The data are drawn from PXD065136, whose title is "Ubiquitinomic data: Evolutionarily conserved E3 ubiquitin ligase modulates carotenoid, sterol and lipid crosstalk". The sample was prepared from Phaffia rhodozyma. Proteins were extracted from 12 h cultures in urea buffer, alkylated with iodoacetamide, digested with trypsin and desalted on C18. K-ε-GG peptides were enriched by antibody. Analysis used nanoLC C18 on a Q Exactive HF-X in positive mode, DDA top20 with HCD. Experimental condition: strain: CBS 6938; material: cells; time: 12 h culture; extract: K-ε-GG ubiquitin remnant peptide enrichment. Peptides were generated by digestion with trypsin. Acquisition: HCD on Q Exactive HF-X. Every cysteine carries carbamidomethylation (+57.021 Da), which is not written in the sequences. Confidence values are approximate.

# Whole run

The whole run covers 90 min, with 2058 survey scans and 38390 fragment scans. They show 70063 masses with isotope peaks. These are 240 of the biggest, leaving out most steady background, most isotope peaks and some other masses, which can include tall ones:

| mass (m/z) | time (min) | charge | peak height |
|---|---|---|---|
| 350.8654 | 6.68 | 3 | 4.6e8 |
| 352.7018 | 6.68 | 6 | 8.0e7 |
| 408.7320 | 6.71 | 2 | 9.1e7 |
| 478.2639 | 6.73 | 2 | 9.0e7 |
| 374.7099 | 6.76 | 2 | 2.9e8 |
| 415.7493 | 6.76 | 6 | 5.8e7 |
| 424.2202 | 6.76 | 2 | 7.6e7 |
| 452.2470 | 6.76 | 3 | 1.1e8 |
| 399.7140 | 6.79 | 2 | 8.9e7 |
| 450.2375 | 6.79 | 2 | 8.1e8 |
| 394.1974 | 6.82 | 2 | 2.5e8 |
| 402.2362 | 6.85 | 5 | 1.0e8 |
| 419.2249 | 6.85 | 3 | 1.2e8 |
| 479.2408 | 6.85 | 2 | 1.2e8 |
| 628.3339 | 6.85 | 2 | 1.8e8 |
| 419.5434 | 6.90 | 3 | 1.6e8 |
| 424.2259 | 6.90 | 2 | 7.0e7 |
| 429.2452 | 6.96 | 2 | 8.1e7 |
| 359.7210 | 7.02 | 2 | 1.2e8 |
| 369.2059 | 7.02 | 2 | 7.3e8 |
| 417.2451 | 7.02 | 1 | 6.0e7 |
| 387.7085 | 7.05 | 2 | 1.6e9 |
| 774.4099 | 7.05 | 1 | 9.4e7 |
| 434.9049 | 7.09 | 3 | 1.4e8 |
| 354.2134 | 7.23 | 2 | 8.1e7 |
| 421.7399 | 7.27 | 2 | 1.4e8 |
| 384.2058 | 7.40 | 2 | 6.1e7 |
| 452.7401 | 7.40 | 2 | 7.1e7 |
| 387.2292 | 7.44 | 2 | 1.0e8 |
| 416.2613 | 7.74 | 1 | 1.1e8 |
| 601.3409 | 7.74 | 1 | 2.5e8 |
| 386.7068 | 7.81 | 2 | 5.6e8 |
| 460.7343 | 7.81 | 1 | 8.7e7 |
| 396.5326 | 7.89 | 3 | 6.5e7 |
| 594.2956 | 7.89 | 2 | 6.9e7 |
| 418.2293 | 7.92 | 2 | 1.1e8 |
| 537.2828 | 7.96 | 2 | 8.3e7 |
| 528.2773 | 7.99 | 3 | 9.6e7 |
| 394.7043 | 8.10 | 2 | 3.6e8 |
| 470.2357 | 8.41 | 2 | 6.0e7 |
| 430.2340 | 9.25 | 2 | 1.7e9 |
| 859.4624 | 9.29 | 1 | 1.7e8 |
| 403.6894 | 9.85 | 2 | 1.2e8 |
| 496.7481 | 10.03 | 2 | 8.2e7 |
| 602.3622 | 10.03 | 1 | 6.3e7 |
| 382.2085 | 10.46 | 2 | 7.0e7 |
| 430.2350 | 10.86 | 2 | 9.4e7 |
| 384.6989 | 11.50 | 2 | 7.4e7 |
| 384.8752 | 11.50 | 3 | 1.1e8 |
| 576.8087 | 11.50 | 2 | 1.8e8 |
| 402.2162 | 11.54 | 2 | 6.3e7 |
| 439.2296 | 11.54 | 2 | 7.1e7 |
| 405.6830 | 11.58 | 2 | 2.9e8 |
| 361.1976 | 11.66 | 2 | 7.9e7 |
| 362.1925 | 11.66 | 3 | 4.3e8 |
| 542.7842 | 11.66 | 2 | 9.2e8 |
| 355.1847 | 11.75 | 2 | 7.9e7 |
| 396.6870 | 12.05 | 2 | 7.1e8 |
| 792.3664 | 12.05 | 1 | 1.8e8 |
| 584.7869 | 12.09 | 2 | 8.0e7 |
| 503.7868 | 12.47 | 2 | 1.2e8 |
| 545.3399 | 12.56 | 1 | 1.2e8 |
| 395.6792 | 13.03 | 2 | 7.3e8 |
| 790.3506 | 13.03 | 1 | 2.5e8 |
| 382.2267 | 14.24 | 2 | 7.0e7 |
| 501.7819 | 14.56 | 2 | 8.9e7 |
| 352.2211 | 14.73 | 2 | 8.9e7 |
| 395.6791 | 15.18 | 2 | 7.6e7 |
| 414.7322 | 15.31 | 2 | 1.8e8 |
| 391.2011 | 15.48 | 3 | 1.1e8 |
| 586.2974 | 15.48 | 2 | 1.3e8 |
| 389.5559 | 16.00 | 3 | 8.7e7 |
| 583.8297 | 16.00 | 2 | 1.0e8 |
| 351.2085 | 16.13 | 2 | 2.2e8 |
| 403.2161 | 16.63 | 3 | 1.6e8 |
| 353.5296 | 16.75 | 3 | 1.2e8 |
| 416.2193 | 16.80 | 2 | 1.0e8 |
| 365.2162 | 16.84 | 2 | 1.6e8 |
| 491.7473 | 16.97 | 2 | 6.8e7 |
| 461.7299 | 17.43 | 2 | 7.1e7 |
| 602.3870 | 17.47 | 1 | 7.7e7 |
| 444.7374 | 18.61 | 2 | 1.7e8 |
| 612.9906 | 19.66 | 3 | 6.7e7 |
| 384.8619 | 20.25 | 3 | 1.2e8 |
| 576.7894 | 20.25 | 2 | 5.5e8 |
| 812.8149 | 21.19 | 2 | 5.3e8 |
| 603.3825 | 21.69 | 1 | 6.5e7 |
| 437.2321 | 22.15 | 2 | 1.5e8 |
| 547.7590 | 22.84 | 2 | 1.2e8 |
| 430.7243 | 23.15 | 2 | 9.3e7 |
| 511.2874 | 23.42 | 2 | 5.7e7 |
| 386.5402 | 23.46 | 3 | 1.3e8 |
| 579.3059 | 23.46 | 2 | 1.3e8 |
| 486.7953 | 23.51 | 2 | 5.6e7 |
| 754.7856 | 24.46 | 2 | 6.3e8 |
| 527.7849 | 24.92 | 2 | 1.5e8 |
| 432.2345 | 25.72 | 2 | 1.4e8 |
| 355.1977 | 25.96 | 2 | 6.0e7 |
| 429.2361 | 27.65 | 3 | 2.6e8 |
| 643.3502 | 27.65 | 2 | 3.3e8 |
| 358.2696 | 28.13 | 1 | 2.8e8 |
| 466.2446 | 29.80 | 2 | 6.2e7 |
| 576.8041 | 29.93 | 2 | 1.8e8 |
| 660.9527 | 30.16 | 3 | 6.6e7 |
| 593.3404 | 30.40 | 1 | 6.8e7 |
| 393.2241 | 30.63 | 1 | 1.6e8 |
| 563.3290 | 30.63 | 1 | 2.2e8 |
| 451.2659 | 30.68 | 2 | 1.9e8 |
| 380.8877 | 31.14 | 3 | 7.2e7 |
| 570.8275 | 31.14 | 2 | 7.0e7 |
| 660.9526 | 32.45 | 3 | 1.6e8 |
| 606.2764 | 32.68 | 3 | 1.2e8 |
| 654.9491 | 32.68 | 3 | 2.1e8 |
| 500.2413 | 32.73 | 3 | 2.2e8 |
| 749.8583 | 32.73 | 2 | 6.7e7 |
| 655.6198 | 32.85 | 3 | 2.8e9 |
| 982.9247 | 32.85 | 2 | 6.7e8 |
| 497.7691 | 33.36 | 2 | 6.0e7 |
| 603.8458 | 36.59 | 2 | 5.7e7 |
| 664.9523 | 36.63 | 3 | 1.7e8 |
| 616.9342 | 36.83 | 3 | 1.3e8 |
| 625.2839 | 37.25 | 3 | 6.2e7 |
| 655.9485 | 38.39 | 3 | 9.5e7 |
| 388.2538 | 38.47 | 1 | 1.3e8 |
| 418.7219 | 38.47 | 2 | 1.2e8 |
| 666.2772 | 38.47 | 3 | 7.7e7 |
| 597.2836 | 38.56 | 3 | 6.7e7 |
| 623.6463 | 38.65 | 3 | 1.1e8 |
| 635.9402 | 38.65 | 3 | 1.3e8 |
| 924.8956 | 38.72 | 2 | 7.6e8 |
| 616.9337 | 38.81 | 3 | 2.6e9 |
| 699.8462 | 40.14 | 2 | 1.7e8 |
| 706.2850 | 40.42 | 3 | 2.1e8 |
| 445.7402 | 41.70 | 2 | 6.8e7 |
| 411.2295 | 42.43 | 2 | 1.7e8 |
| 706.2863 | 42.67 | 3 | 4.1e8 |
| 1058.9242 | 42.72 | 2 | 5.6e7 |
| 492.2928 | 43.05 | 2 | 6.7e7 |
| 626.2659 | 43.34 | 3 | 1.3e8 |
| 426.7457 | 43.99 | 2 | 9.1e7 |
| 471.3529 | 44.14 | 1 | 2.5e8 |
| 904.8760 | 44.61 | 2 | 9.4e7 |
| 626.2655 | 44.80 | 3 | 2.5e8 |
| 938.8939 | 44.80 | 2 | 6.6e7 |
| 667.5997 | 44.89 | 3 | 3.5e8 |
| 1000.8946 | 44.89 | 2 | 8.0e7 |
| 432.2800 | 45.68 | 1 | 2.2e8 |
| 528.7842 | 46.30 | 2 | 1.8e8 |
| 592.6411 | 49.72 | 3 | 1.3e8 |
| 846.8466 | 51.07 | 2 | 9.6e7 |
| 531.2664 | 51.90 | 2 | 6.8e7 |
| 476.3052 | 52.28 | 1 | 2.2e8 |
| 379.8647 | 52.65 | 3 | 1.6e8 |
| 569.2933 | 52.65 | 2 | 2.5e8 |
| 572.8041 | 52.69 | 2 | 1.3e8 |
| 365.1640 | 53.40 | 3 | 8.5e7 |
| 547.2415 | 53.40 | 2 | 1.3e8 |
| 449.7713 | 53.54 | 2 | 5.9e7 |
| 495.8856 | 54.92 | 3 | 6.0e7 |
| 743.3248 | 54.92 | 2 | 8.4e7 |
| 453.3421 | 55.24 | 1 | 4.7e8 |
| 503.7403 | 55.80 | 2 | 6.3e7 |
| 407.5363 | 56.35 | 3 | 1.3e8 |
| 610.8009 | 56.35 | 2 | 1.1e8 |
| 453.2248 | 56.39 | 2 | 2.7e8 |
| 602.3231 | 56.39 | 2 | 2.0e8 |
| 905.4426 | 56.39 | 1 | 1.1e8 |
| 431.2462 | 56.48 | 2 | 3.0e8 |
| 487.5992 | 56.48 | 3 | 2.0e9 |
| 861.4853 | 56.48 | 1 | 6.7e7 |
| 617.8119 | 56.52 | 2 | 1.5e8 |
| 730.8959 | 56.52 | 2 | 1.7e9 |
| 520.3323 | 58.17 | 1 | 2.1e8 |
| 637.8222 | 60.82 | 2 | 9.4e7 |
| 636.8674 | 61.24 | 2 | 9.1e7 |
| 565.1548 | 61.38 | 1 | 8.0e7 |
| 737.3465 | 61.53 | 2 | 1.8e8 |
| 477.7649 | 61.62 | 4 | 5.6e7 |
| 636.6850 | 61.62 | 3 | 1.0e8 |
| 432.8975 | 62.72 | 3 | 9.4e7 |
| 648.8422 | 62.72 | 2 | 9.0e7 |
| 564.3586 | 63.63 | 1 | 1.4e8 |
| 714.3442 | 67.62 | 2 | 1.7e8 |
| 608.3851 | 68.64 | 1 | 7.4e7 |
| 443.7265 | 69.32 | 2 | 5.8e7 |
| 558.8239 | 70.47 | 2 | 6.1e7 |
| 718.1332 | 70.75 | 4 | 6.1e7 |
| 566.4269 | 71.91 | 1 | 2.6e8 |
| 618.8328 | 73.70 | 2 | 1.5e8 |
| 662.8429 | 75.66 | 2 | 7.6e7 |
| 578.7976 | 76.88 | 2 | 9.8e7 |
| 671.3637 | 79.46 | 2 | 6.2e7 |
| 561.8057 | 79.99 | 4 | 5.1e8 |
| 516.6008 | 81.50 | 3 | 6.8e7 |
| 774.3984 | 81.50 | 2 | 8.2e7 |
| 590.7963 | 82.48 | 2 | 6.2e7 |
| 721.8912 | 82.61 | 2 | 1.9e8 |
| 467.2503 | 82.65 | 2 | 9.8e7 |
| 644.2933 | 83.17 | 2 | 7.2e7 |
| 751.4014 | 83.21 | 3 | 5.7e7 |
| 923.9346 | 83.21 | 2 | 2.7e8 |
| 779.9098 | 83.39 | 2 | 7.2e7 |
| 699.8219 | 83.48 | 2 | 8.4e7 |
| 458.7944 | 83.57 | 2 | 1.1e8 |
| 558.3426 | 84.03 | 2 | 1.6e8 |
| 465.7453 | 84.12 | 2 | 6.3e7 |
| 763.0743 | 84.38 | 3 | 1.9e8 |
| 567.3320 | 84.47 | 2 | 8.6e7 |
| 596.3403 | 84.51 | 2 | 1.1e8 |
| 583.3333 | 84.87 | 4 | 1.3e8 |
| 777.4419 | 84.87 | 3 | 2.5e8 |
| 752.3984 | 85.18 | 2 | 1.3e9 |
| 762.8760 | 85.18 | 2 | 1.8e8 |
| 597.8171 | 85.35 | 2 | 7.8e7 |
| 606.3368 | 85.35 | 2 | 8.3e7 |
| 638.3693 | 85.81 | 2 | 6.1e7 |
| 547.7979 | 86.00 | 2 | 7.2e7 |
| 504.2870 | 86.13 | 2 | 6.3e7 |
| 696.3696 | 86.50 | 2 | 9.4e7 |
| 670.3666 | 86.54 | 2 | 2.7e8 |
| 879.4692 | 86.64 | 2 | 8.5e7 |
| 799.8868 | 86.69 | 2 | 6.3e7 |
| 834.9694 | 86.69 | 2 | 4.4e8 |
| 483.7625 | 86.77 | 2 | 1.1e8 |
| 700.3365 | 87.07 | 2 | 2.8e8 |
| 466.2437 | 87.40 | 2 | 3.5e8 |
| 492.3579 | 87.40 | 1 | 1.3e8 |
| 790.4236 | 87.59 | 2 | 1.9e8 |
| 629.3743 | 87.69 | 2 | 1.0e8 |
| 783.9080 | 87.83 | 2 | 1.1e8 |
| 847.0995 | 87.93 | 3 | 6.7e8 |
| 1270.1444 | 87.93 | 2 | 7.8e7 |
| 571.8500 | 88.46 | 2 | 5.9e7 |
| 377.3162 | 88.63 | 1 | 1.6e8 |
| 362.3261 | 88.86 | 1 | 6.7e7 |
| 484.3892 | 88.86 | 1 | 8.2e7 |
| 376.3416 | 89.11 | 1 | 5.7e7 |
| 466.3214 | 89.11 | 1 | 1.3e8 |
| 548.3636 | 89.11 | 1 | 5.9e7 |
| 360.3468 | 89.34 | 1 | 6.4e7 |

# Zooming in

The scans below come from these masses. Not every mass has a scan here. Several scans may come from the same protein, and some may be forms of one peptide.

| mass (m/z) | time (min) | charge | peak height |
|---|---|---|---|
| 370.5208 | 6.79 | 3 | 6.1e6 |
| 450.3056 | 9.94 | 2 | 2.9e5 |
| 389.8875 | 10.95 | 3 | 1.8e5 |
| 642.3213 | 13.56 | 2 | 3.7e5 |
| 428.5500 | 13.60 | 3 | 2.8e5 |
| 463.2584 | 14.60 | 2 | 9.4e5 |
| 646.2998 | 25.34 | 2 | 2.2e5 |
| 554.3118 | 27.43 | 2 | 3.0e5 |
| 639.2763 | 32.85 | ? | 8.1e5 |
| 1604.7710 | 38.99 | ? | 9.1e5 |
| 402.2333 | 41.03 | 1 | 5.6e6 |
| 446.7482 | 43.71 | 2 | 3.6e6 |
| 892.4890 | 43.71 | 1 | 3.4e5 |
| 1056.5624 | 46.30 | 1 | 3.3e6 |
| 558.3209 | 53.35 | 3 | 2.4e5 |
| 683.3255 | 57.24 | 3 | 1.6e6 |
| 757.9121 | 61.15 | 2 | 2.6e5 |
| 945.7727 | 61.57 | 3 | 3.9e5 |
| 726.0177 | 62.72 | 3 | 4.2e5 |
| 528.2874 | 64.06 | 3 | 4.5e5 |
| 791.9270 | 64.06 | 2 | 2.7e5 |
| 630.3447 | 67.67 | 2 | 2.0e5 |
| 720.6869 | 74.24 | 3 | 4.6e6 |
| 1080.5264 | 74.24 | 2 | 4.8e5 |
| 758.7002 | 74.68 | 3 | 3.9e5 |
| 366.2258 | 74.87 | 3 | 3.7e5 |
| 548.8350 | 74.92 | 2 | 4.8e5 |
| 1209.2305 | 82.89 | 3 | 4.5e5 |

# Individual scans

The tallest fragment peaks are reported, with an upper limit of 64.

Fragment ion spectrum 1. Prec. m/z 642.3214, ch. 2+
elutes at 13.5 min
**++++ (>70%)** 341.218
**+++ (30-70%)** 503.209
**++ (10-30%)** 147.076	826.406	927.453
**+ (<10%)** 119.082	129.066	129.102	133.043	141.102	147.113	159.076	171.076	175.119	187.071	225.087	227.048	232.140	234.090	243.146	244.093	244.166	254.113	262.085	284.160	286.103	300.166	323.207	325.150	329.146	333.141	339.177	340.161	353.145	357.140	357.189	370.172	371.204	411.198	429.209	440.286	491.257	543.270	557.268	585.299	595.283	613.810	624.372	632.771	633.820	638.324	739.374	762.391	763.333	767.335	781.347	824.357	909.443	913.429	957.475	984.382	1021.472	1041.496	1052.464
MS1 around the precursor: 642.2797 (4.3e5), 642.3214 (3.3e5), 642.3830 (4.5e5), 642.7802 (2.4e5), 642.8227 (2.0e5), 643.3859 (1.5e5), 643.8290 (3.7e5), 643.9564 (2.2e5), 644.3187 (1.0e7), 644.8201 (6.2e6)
Explained peaks: y1 +R 175.119; y2 +G 232.140; y5 +STA 491.257; y6 +F 638.324; y7 +T 739.374; y8 +S 826.406; y9 +T 927.453; y10 +N 1041.496; b2 +K(+114.04)N 357.189; y9-18 909.443; b2-18 339.177; b2-17 340.161
Likeliest peptide: K(+114.04)NTSTFSTAGR 99%

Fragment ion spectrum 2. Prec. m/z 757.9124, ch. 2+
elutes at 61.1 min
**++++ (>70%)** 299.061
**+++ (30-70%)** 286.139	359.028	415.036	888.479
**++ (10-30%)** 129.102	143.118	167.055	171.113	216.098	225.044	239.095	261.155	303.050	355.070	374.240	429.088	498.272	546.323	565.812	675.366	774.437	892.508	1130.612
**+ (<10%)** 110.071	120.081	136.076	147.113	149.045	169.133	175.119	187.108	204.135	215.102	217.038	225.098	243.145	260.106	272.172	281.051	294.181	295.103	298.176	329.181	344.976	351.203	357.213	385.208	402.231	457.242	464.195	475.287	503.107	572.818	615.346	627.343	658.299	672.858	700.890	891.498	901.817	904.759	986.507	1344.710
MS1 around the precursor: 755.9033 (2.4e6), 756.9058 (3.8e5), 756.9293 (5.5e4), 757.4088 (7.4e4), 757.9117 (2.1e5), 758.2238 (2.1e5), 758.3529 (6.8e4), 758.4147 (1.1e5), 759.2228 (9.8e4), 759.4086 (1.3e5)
Explained peaks: y1 +K 147.113; y2 +G 204.135; y3 +G 261.155; y4 +L 374.240; y5 +T 475.287; y6 +A 546.323; y7 +E 675.366; y8 +V 774.437; y9 +N 888.479; y10 +K(+114.04) 1130.612; y10(2+) 565.812; y11(2+) +V 615.346; y12 +D 1344.710; y12(2+) 672.858; b2 +AV 171.113; b3 +D 286.139; b4 +V 385.208; b5 +K(+114.04) 627.343; y1-18 129.102; y2-17 187.108; y3-18 243.145; y4-17 357.213; y7-18(2+) 329.181; a2 143.118; int(DVK(+114.04)) 457.242
Likeliest peptide: AVDVK(+114.04)NVEATLGGK 99%

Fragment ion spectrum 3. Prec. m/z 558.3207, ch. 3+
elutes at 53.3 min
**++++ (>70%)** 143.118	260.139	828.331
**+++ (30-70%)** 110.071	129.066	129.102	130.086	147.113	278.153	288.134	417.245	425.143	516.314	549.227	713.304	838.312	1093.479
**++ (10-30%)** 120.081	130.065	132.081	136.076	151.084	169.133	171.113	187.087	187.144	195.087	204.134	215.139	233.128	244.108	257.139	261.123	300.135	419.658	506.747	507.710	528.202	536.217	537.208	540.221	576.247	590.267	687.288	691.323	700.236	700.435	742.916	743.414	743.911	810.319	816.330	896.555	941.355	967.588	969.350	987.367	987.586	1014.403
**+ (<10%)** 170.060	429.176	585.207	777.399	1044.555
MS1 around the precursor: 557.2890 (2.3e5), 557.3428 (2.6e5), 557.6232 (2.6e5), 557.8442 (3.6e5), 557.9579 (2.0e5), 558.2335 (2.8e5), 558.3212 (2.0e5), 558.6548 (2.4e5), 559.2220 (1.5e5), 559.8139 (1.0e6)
Explained peaks: y1 +K 147.113; y2 +G 204.134; y5 +GGV 417.245; y6 +V 516.314; y8 +AI 700.435; y10 +PV 896.555; y11 +A 967.588; b2 +AV 171.113; b8 777.399; b11 +PVA 1044.555; y1-18 129.102; y1-17 130.086; y16-17(2+) 743.414; a2 143.118; immonium H 110.071; y16-17(2+)+i 743.911
Likeliest peptide: AVQNVGHAPVAIVGGVGK 99%

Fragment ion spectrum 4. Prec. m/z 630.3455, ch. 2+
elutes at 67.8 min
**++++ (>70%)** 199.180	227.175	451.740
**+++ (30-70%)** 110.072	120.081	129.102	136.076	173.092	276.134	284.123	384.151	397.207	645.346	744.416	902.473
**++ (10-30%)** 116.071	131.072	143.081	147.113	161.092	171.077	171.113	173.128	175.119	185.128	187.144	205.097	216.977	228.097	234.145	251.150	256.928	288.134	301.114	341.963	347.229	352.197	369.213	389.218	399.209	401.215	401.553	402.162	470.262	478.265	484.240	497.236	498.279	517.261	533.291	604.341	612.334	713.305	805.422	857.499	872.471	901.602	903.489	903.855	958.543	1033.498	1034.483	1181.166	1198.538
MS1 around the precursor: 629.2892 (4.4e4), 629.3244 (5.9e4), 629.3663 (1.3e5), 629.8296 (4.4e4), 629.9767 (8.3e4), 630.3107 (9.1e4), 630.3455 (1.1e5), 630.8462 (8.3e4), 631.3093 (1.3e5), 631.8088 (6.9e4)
Explained peaks: y1 +K 147.113; y4 +PYA 478.265; y8 805.422; y9 +P 902.473; y9(2+) 451.740; y10(2+) +M 517.261; b2 +IL 227.175; y1-18 129.102; a2 199.180; int(LMPG) 399.209; immonium Y 136.076
Likeliest peptide: ILMPGGVNPYAK 85%

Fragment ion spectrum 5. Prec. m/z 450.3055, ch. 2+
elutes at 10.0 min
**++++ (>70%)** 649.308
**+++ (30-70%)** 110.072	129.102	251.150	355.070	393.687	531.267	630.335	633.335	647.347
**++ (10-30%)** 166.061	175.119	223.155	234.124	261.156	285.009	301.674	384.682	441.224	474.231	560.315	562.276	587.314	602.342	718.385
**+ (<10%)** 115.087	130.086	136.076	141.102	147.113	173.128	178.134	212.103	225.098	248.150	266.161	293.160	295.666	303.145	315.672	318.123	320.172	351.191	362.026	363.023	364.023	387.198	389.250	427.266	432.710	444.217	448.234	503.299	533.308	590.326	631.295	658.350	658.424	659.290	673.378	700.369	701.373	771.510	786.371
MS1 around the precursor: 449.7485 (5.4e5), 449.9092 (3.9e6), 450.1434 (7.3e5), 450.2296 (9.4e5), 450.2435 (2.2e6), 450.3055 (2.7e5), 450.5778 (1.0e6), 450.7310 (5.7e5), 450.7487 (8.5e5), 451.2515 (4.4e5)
Explained peaks: y1 +K 147.113; y2 +K(+114.04) 389.250; y5 +GLV 658.424; y6 +I 771.510; y1-18 129.102; y1-17 130.086
Likeliest peptide: KIGLVK(+114.04)K 75%; KIGLVKK(+114.04) 15%
Positional isomers that this scan does not fully resolve.
Probably co-isolated: LHSNLCR [z=2] - y1 175.119; b2 251.150; y3 448.234; y4 562.276; y5 649.308; y6 786.371

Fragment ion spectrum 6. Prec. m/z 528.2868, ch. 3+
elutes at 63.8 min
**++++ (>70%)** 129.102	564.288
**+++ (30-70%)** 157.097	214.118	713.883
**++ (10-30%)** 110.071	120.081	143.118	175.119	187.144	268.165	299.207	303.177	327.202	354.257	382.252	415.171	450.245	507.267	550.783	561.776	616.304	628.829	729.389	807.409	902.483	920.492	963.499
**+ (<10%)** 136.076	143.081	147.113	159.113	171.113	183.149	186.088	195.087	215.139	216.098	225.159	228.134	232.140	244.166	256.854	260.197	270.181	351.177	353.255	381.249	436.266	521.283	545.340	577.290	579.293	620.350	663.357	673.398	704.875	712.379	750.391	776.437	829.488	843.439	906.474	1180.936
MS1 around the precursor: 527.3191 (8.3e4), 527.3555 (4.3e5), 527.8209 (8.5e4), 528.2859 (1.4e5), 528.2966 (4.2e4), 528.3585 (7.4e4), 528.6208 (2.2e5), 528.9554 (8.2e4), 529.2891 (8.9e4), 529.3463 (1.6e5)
Explained peaks: y1 +R 175.119; y2 +G 232.140; y3 +A 303.177; y4 +F 450.245; y5 +G 507.267; y6 +G 564.288; y7 +V 663.357; y8 +S 750.391; y9 +G 807.409; y10 +V 906.474; y11 +G 963.499; y12(2+) +H 550.783; y13(2+) +G 579.293; y14(2+) +V 628.829; y16(2+) +GL 713.883; b2 +GV 157.097; b3 +G 214.118; b4 +L 327.202; b7 +VGH 620.350; b9 +GV 776.437; b11 +GS 920.492; b17(2+) 704.875; b11-18 902.483; a2 129.102; a4 299.207; int(GL-28) 143.118; int(GL) 171.113; int(GH) 195.087; int(VGL) 270.181; int(VGHG) 351.177; immonium H 110.071; immonium F 120.081
Likeliest peptide: GVGLVGHGVGSVGGFAGR 99%

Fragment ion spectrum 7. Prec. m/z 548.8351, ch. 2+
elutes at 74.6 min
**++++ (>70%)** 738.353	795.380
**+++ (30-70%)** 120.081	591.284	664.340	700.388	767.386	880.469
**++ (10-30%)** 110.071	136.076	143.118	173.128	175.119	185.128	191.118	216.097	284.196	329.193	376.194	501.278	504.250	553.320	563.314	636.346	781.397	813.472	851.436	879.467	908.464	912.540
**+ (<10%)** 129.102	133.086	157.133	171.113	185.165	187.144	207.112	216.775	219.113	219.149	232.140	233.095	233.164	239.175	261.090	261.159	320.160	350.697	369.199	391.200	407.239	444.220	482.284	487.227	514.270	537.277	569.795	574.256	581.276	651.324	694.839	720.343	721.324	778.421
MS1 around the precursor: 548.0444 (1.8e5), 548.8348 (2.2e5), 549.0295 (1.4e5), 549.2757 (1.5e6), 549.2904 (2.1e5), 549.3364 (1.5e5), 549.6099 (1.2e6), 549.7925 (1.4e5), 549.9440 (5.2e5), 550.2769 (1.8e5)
Explained peaks: y1 +R 175.119; y2 +G 232.140; y3 +H 369.199; y4 +L 482.284; y5 +A 553.320; y6 +F 700.388; y6(2+) 350.697; y7 +L 813.472; y7(2+) 407.239; y8 +V 912.540; b2 +IA 185.128; b3 +V 284.196; a2 157.133; immonium H 110.071; immonium F 120.081
Likeliest peptide: IAVLFALHGR 99%

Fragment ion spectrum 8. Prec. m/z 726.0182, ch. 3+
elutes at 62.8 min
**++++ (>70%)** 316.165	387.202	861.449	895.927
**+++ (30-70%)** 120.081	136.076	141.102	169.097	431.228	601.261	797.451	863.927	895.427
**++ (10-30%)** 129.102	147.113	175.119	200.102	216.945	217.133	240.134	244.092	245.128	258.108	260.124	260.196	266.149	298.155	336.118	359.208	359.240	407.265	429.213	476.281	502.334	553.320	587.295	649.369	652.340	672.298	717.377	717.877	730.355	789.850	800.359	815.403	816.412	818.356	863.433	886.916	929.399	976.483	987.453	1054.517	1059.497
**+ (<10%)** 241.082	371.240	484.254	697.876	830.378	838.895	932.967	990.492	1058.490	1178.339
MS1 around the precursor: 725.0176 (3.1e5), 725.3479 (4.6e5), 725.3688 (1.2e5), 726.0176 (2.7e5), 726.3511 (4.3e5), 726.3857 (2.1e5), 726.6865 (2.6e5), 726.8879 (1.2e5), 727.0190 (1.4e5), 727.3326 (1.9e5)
Explained peaks: y2 +KL 260.196; y3 +K(+114.04) 502.334; y4 +M(+15.99) 649.369; y6 +PD 861.449; y6(2+) 431.228; y7 +E 990.492; y15(2+) 895.427; b2 +AP 169.097; b3 +F 316.165; b4 +A 387.202; b5 +P 484.254; b7 +PA 652.340; b8 +Y 815.403; b10 +GD 987.453; b11 +A 1058.490; y6-64 797.451; y13-17(2+) 789.850; y15-17(2+) 886.916; b3-18 298.155; a2 141.102; a4 359.208; int(AQ) 200.102; int(PF-28) 217.133; int(GDA) 244.092; int(PF) 245.128; int(QE) 258.108; int(APP) 266.149; int(YGD) 336.118; int(K(+114.04)K) 371.240; int(PPAY) 429.213; int(PPAYGD) 601.261; int(PDM(+15.99)K(+114.04)K) 730.355; immonium F 120.081; immonium Y 136.076; b8+i 816.412; b11+i 1059.497
Likeliest peptide: APFAPPAYGDAQEPDM(+15.99)K(+114.04)KL 90%; APFAPPAYGDAQEPDM(+15.99)KK(+114.04)L 10%
Positional isomers that this scan does not fully resolve.

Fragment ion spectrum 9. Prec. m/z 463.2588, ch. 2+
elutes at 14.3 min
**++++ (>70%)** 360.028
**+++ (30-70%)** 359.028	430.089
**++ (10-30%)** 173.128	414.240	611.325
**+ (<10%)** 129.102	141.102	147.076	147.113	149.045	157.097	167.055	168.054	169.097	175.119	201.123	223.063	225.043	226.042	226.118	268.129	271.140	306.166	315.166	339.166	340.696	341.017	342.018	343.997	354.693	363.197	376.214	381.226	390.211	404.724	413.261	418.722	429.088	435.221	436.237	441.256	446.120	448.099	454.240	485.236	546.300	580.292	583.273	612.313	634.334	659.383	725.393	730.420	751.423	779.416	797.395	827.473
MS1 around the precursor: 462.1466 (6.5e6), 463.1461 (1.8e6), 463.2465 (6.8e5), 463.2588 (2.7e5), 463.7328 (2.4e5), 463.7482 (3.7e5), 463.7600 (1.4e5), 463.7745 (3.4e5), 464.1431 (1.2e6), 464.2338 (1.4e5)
Explained peaks: y1 +K 147.113; y3 +PH 381.226; y6 +GSS 612.313; y7 +I 725.393; y7(2+) 363.197; b2 +SI 201.123; b8 779.416; b8(2+) 390.211; y1-18 129.102; y4-17(2+) 226.118; y7-17(2+) 354.693; a2 173.128
Likeliest peptide: SIIGSSPHK 90%

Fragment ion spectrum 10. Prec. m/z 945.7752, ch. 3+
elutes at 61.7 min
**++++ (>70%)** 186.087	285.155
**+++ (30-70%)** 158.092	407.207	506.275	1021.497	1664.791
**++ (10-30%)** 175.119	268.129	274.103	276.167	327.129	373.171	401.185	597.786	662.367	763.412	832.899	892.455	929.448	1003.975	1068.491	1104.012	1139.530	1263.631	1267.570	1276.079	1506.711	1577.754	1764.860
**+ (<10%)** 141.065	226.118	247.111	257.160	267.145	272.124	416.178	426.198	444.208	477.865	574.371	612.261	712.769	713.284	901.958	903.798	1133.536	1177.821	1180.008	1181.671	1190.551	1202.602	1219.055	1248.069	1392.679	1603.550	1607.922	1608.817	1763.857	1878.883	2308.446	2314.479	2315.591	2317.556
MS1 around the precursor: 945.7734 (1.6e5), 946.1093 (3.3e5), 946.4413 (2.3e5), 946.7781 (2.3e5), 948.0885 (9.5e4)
Explained peaks: y1 +R 175.119; y2 +T 276.167; y3 +M 407.207; y4 +V 506.275; y6 +GV 662.367; y7 +T 763.412; y8 +E 892.455; y9 +E 1021.497; y10 +K(+114.04) 1263.631; y11 +E 1392.679; y12 +N 1506.711; y13 +A 1577.754; y14 +S 1664.791; y14(2+) 832.899; y15 +V 1763.857; y16 +D 1878.883; y18(2+) +GA 1003.975; y19(2+) +E 1068.491; y20(2+) +A 1104.012; y21(2+) +A 1139.530; y24(2+) +GDT 1276.079; b2 +NA 186.087; b3 +V 285.155; y24-17(2+) 1267.570; b3-18 267.145; b3-17 268.129; b7-17 612.261; a2 158.092; a3 257.160; int(VGD) 272.124; int(GDT) 274.103; int(VGDT) 373.171; y15+i 1764.860
Likeliest peptide: NAVGDTAAEGADVSANEK(+114.04)EETGVVMTR 99%

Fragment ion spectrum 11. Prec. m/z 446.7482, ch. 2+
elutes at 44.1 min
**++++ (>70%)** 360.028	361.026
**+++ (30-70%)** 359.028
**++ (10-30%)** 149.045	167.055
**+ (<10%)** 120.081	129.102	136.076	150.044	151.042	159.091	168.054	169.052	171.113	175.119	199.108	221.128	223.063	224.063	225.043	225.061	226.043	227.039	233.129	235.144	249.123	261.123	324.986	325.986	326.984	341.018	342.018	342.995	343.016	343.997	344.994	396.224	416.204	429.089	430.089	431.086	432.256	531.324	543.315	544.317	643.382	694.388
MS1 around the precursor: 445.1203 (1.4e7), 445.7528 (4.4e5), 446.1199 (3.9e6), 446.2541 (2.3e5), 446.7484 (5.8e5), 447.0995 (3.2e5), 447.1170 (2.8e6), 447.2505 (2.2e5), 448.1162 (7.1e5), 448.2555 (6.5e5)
Explained peaks: y1 +R 175.119; y4 +SLG 432.256; y5 +V 531.324; y6 +Y 694.388; y7(2+) +P 396.224; b2 +TP 199.108; a2 171.113; immonium Y 136.076
Likeliest peptide: TPYVSLGR 90%

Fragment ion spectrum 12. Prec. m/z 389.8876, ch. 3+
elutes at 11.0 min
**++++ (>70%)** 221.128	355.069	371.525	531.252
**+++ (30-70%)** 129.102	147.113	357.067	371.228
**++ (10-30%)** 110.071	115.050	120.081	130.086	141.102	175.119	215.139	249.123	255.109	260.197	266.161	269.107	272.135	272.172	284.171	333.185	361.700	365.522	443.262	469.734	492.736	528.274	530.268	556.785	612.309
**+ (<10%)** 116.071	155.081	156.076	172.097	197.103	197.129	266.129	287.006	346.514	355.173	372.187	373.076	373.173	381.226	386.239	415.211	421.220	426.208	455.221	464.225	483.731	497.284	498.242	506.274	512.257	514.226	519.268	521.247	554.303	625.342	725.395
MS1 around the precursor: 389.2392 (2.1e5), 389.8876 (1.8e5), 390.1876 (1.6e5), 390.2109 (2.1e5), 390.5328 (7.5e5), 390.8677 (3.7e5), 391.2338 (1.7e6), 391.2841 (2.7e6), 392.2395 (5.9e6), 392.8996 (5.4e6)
Compared with scan 9, this peptide measures about 242.14 Da heavier. Recurring here: that scan's y1, y3, y6 and y7. Shifted by that mass: scan 9's b2 to 443.262 (b3 here).
Explained peaks: y1 +K 147.113; y2 +H 284.171; y3 +P 381.226; y6 +GSS 612.309; y7 +I 725.395; b3 +K(+114.04)SI 443.262; y1-18 129.102; y1-17 130.086; y2-18 266.161; immonium H 110.071
Likeliest peptide: K(+114.04)SIIGSSPHK 70%

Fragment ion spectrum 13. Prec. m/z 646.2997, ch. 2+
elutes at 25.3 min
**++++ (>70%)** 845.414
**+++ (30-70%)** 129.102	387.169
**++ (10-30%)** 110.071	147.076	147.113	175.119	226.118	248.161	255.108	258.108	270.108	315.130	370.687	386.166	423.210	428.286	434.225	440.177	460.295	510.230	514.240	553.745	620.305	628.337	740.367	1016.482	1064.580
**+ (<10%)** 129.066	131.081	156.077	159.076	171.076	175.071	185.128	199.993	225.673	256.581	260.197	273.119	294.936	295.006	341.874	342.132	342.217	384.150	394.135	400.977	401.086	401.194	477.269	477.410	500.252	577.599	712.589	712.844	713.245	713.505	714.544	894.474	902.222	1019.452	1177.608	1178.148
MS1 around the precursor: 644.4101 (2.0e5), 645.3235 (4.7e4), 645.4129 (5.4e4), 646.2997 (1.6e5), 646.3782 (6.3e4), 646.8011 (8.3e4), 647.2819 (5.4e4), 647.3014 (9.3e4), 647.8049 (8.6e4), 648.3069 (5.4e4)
Explained peaks: y1 +K 147.113; y2 +T 248.161; y4 +GE 434.225; y5 +W 620.305; y7 +PQ 845.414; y7(2+) 423.210; y9 +GN 1016.482; b2 +SS 175.071; y1-18 129.102; b3-18 258.108; b4-18 315.130; a2 147.076; int(TGN-18) 255.108; int(TGN) 273.119
Likeliest peptide: SSTGNPQWGETK 99%

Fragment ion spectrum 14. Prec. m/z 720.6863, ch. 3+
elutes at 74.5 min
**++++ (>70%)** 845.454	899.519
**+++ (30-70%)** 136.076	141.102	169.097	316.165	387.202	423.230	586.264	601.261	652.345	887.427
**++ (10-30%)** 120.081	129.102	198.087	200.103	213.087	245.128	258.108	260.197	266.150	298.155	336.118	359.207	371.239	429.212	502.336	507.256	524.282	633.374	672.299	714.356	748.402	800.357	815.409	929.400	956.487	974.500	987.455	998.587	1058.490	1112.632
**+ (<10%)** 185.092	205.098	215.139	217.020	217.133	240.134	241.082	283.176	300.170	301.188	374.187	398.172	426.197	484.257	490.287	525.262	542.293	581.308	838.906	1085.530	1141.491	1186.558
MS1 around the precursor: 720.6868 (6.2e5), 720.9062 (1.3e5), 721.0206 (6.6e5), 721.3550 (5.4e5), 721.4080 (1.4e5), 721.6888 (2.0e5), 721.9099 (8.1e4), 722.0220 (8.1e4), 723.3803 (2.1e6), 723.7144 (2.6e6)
Relative to scan 8, the neutral mass is about 16.00 Da lighter. The peaks in common include that scan's b4, b5, b7, b8, b10, b11, y2 and y3. Shifted by that mass, divided by the ion's charge: that scan's y4 to 633.374, y6 to 845.454, y6(2+) to 423.230, y7 to 974.500, y15(2+) to 887.427.
Explained peaks: y2 +KL 260.197; y3 +K(+114.04) 502.336; y4 +M 633.374; y5 +D 748.402; y6 +P 845.454; y6(2+) 423.230; y7 +E 974.500; y14(2+) 838.906; y15(2+) +P 887.427; b2 +AP 169.097; b3 +F 316.165; b4 +A 387.202; b5 +P 484.257; b6 +P 581.308; b7 +A 652.345; b8 +Y 815.409; b10 +GD 987.455; b11 +A 1058.490; b12 +Q 1186.558; y7-18 956.487; y8-17 1085.530; b3-18 298.155; a2 141.102; a4 359.207; int(PD-28) 185.092; int(AQ) 200.103; int(PD) 213.087; int(PF-28) 217.133; int(PF) 245.128; int(QE) 258.108; int(APP) 266.150; int(YGD) 336.118; int(K(+114.04)K) 371.239; int(MK(+114.04)) 374.187; int(AQEP) 426.197; int(PPAY) 429.212; int(PDMK(+114.04)) 586.264; int(PPAYGD) 601.261; int(PDMK(+114.04)K) 714.356; immonium F 120.081; immonium Y 136.076
Likeliest peptide: APFAPPAYGDAQEPDMK(+114.04)KL 90%; APFAPPAYGDAQEPDMKK(+114.04)L 5%
Positional isomers that this scan does not fully resolve.
Probably co-isolated: GTGLNVPAQITLEK [z=2] - y4 490.287; b6 542.293; y8 899.519; y9 998.587; y10 1112.632

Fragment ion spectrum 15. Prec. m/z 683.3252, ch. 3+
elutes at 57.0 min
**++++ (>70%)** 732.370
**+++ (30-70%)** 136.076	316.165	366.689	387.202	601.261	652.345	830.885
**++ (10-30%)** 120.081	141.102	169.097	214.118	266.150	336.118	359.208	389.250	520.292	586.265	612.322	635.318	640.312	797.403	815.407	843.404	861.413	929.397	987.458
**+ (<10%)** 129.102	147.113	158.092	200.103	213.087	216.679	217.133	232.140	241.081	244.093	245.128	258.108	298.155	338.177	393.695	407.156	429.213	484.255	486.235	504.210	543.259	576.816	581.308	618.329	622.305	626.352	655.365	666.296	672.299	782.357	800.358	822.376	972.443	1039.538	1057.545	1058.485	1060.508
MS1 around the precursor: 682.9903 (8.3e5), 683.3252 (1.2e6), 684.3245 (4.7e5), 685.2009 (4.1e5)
Explained peaks: y1 +K 147.113; y2 +K(+114.04) 389.250; y3 +M 520.292; y4 +D 635.318; y5 +P 732.370; y5(2+) 366.689; y6 +E 861.413; y8 +AQ 1060.508; y13(2+) 782.357; y14(2+) +P 830.885; b2 +AP 169.097; b3 +F 316.165; b4 +A 387.202; b5 +P 484.255; b6 +P 581.308; b7 +A 652.345; b8 +Y 815.407; b10 +GD 987.458; b11 +A 1058.485; y1-18 129.102; y6-18 843.404; y7-17 972.443; y7-18(2+) 486.235; y14-17(2+) 822.376; b3-18 298.155; b8-18 797.403; a2 141.102; a4 359.208; int(AQ) 200.103; int(PD) 213.087; int(PF-28) 217.133; int(GDA) 244.093; int(PF) 245.128; int(QE) 258.108; int(APP) 266.150; int(YGD) 336.118; int(AYGD) 407.156; int(PPAY) 429.213; int(PAYGD) 504.210; int(PDMK(+114.04)) 586.265; int(PPAYGD) 601.261; immonium F 120.081; immonium Y 136.076
Likeliest peptide: APFAPPAYGDAQEPDMK(+114.04)K selected as M+1 99%

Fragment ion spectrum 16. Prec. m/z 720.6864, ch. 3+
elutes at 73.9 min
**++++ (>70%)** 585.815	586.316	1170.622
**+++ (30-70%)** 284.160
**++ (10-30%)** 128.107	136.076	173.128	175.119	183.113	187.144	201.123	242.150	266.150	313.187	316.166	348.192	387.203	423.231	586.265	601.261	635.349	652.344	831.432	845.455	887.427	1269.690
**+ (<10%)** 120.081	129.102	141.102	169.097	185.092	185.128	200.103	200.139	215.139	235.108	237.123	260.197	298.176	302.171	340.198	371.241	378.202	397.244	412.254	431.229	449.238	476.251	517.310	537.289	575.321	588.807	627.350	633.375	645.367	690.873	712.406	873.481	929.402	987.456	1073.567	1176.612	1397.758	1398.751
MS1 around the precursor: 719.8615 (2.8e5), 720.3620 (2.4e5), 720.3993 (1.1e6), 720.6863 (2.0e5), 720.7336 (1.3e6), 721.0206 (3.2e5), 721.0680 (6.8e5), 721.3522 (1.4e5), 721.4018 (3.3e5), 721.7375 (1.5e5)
The same precursor as scan 14. Recurring here: that scan's b4, b7, b10, y2, y4, y6, y6(2+) and y15(2+).
Explained peaks: y2 +KL 260.197; y4 +MK(+114.04) 633.375; y6 +PD 845.455; y6(2+) 423.231; y15(2+) 887.427; b2 +AP 169.097; b3 +F 316.166; b4 +A 387.203; b7 +PPA 652.344; b10 +YGD 987.456; a2 141.102; immonium F 120.081; immonium Y 136.076
Likeliest peptide: APFAPPAYGDAQEPDMK(+114.04)KL 80%; APFAPPAYGDAQEPDMKK(+114.04)L 10%
Positional isomers that this scan does not fully resolve.

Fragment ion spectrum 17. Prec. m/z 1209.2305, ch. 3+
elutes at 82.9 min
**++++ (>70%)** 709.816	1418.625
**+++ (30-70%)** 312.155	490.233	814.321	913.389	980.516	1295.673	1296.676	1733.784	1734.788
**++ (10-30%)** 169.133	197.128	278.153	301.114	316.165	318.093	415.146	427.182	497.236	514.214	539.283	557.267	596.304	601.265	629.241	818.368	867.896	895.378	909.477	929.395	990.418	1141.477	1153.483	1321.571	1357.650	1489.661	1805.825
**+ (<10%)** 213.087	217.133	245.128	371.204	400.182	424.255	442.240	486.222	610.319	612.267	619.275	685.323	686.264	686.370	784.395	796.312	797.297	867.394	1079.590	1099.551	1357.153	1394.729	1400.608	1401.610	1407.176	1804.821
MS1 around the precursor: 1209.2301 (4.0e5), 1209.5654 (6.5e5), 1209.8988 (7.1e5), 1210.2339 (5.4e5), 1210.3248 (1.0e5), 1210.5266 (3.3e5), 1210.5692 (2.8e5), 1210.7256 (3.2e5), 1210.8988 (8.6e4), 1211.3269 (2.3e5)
Explained peaks: y2 +MK 278.153; y4 +PD 490.233; y5 +E 619.275; y7 +AQ 818.368; y9 +GD 990.418; y10 +Y 1153.483; y12 +PA 1321.571; y13 +P 1418.625; y13(2+) 709.816; y14 +A 1489.661; y16 +PF 1733.784; y16(2+) 867.394; y17 +A 1804.821; y25(2+) 1357.153; b3 +SDD 318.093; b4 +P 415.146; b5 +V 514.214; b6 +D 629.241; b7 +G 686.264; b8 +Q 814.321; b9 +V 913.389; y5-18 601.265; y13-18 1400.608; y13-17 1401.610; b8-18 796.312; b8-17 797.297; b9-18 895.378; a5 486.222; int(PV-28) 169.133; int(PV) 197.128; int(DP) 213.087; int(PF-28) 217.133; int(PF) 245.128; int(DGQ) 301.114; int(DPV) 312.155; int(APF) 316.165; int(AGK(+114.04)) 371.204; int(VDGQ) 400.182; int(QVPV) 424.255; int(DDPV) 427.182; int(AGK(+114.04)A) 442.240; int(PVDGQ) 497.236; int(PVVQD) 539.283; int(PVDGQV) 596.304; int(PVVQDA) 610.319; y16(2+)+i 867.896; y16+i 1734.788; y17+i 1805.825
Likeliest peptide: SDDPVDGQVPVVQDAGK(+114.04)APFAPPAYGDAQEPDMK 99%

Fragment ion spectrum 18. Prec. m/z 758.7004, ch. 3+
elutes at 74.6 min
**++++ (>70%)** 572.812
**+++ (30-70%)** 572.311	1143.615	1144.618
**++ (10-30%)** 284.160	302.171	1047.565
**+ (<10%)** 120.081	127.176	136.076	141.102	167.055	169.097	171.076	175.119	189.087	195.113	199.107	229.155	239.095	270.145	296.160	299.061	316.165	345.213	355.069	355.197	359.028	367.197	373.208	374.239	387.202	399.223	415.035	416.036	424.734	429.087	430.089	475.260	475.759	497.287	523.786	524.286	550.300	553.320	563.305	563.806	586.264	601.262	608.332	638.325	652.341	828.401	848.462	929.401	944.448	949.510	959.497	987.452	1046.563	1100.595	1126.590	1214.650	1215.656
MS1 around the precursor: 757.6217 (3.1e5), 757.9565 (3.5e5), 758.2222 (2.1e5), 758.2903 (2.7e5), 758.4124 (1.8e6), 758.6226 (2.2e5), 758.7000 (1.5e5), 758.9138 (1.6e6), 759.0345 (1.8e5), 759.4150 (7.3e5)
Explained peaks: y2 +K(+114.04)L 374.239; y6 959.497; y15(2+) 944.448; b2 +AP 169.097; b3 +F 316.165; b4 +A 387.202; b7 +PPA 652.341; b10 +YGD 987.452; a2 141.102; immonium F 120.081; immonium Y 136.076
Likeliest peptide: APFAPPAYGDAQEPDMK(+114.04)K(+114.04)L 40%

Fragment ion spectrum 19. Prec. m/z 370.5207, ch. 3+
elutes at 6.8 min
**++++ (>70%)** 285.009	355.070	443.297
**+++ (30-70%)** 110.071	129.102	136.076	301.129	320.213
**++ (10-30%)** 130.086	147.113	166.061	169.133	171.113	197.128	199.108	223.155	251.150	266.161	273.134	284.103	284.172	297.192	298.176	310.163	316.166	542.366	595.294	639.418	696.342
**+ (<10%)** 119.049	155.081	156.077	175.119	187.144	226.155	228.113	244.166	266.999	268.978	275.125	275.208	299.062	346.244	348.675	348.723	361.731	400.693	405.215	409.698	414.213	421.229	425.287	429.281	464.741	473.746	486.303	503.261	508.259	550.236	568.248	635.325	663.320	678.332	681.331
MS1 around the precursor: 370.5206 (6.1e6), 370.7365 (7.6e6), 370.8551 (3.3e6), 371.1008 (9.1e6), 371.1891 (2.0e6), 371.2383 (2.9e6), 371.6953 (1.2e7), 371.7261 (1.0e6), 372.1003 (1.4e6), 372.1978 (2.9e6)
Explained peaks: y1 +K 147.113; y2 +H 284.172; y3 +H 421.229; y4 +S 508.259; y5 +S 595.294; y6 +T 696.342; y6(2+) 348.675; y7(2+) +L 405.215; y8(2+) +H 473.746; y8(3+) 316.166; b2 +YH 301.129; b3 +L 414.213; y1-18 129.102; y1-17 130.086; y2-18 266.161; y6-18 678.332; y8-18(2+) 464.741; a2 273.134; immonium H 110.071; immonium Y 136.076
Likeliest peptide: YHLTSSHHK 99%
Probably co-isolated: TPVPAKK [z=2] - b2 199.108; y2 275.208; b3 298.176; y3 346.244; y4 443.297; y5 542.366; y6 639.418

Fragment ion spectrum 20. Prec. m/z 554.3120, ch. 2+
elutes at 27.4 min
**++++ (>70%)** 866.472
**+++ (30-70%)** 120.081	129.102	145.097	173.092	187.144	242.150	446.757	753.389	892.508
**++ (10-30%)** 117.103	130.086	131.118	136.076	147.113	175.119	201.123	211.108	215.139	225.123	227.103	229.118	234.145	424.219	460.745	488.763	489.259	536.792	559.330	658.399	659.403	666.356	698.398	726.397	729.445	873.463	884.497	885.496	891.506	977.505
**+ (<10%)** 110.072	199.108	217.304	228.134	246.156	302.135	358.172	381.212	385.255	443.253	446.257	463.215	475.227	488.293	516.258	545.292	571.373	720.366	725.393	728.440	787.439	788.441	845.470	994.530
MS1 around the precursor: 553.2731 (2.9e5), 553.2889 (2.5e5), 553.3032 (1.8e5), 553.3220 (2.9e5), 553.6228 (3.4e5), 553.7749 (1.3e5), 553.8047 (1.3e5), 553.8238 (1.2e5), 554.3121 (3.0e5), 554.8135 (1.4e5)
Explained peaks: y1 +K 147.113; y4 +GGY 424.219; y5 +K(+114.04) 666.356; y6 +S 753.389; y7 +L 866.472; y8 +Q 994.530; b2 +IQ 242.150; y1-18 129.102; y1-17 130.086; y8-17 977.505; y8-18(2+) 488.763; y8-17(2+) 489.259; b2-17 225.123; immonium Y 136.076
Likeliest peptide: IQLSK(+114.04)GGYK 99%

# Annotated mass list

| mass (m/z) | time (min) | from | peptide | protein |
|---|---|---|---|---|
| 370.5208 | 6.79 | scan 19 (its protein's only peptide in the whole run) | YHLTSSHHK | Cytochrome c oxidase subunit 3 (A0A0F7SKU0) (rests on one peptide) |
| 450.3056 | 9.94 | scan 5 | KIGLVK(+114.04)K (site uncertain) | Ca2-dependent lipid-binding protein CLB1/vesicle protein vp115/Granuphilin A, contains C2 domain (A0A0F7SPG2) |
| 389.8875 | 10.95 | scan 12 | K(+114.04)SIIGSSPHK (uncertain) | Ca2-dependent lipid-binding protein CLB1/vesicle protein vp115/Granuphilin A, contains C2 domain (A0A0F7SPG2), if the peptide is right |
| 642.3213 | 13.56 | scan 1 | K(+114.04)NTSTFSTAGR | Ca2-dependent lipid-binding protein CLB1/vesicle protein vp115/Granuphilin A, contains C2 domain (A0A0F7SPG2) |
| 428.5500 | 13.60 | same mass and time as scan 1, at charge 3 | K(+114.04)NTSTFSTAGR | Ca2-dependent lipid-binding protein CLB1/vesicle protein vp115/Granuphilin A, contains C2 domain (A0A0F7SPG2) |
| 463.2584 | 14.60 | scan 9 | SIIGSSPHK | Ca2-dependent lipid-binding protein CLB1/vesicle protein vp115/Granuphilin A, contains C2 domain (A0A0F7SPG2) |
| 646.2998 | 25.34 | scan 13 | SSTGNPQWGETK | Ca2-dependent lipid-binding protein CLB1/vesicle protein vp115/Granuphilin A, contains C2 domain (A0A0F7SPG2) |
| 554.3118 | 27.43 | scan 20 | IQLSK(+114.04)GGYK | Ca2-dependent lipid-binding protein CLB1/vesicle protein vp115/Granuphilin A, contains C2 domain (A0A0F7SPG2) |
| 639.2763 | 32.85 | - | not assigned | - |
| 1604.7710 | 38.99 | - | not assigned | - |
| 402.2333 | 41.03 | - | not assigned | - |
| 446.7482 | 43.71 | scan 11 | TPYVSLGR | Ca2-dependent lipid-binding protein CLB1/vesicle protein vp115/Granuphilin A, contains C2 domain (A0A0F7SPG2) |
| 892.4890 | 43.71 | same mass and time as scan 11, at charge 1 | TPYVSLGR | Ca2-dependent lipid-binding protein CLB1/vesicle protein vp115/Granuphilin A, contains C2 domain (A0A0F7SPG2) |
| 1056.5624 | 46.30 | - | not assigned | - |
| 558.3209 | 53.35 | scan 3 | AVQNVGHAPVAIVGGVGK | Ca2-dependent lipid-binding protein CLB1/vesicle protein vp115/Granuphilin A, contains C2 domain (A0A0F7SPG2) |
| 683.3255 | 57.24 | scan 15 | APFAPPAYGDAQEPDMK(+114.04)K selected as M+1 | Apc amino acid permease (A0A0F7SPS4) |
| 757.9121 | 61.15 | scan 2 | AVDVK(+114.04)NVEATLGGK | Ca2-dependent lipid-binding protein CLB1/vesicle protein vp115/Granuphilin A, contains C2 domain (A0A0F7SPG2) |
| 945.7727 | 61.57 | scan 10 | NAVGDTAAEGADVSANEK(+114.04)EETGVVMTR | Ca2-dependent lipid-binding protein CLB1/vesicle protein vp115/Granuphilin A, contains C2 domain (A0A0F7SPG2) |
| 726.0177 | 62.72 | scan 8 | APFAPPAYGDAQEPDM(+15.99)K(+114.04)KL (site uncertain) | Apc amino acid permease (A0A0F7SPS4) |
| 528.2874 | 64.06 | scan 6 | GVGLVGHGVGSVGGFAGR | Ca2-dependent lipid-binding protein CLB1/vesicle protein vp115/Granuphilin A, contains C2 domain (A0A0F7SPG2) |
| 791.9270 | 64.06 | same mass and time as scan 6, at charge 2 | GVGLVGHGVGSVGGFAGR | Ca2-dependent lipid-binding protein CLB1/vesicle protein vp115/Granuphilin A, contains C2 domain (A0A0F7SPG2) |
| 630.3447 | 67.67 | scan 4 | ILMPGGVNPYAK | Ca2-dependent lipid-binding protein CLB1/vesicle protein vp115/Granuphilin A, contains C2 domain (A0A0F7SPG2) |
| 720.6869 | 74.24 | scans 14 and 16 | APFAPPAYGDAQEPDMK(+114.04)KL (site uncertain) | Apc amino acid permease (A0A0F7SPS4) |
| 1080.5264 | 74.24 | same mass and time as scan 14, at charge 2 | APFAPPAYGDAQEPDMK(+114.04)KL (site uncertain) | Apc amino acid permease (A0A0F7SPS4) |
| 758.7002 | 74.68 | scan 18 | APFAPPAYGDAQEPDMK(+114.04)K(+114.04)L (only a guess) | Apc amino acid permease (A0A0F7SPS4), if the peptide is right |
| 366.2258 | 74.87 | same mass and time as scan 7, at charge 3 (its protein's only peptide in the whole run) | IAVLFALHGR | Uncharacterized protein (A0A0F7SGA6) (rests on one peptide) |
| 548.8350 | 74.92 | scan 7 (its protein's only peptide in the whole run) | IAVLFALHGR | Uncharacterized protein (A0A0F7SGA6) (rests on one peptide) |
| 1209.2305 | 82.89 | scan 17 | SDDPVDGQVPVVQDAGK(+114.04)APFAPPAYGDAQEPDMK | Apc amino acid permease (A0A0F7SPS4) |

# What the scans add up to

- Scans 1, 2, 3, 4, 5, 6, 9, 10, 11, 13 and 20: 11 peptides of Ca2-dependent lipid-binding protein CLB1/vesicle protein vp115/Granuphilin A, contains C2 domain (A0A0F7SPG2, Phaffia rhodozyma). These scans cover residues 496-507, 613-624, 746-759, 837-844, 851-859, 909-935, 1204-1232, 1237-1261 and 1470-1478 of its 1486 residues. Scan 12 may belong here too.
- Scans 8, 14, 15, 16 and 17: 3 peptides of Apc amino acid permease (A0A0F7SPS4, Phaffia rhodozyma). These scans cover residues 527-562 of its 562 residues. Scan 18 may belong here too.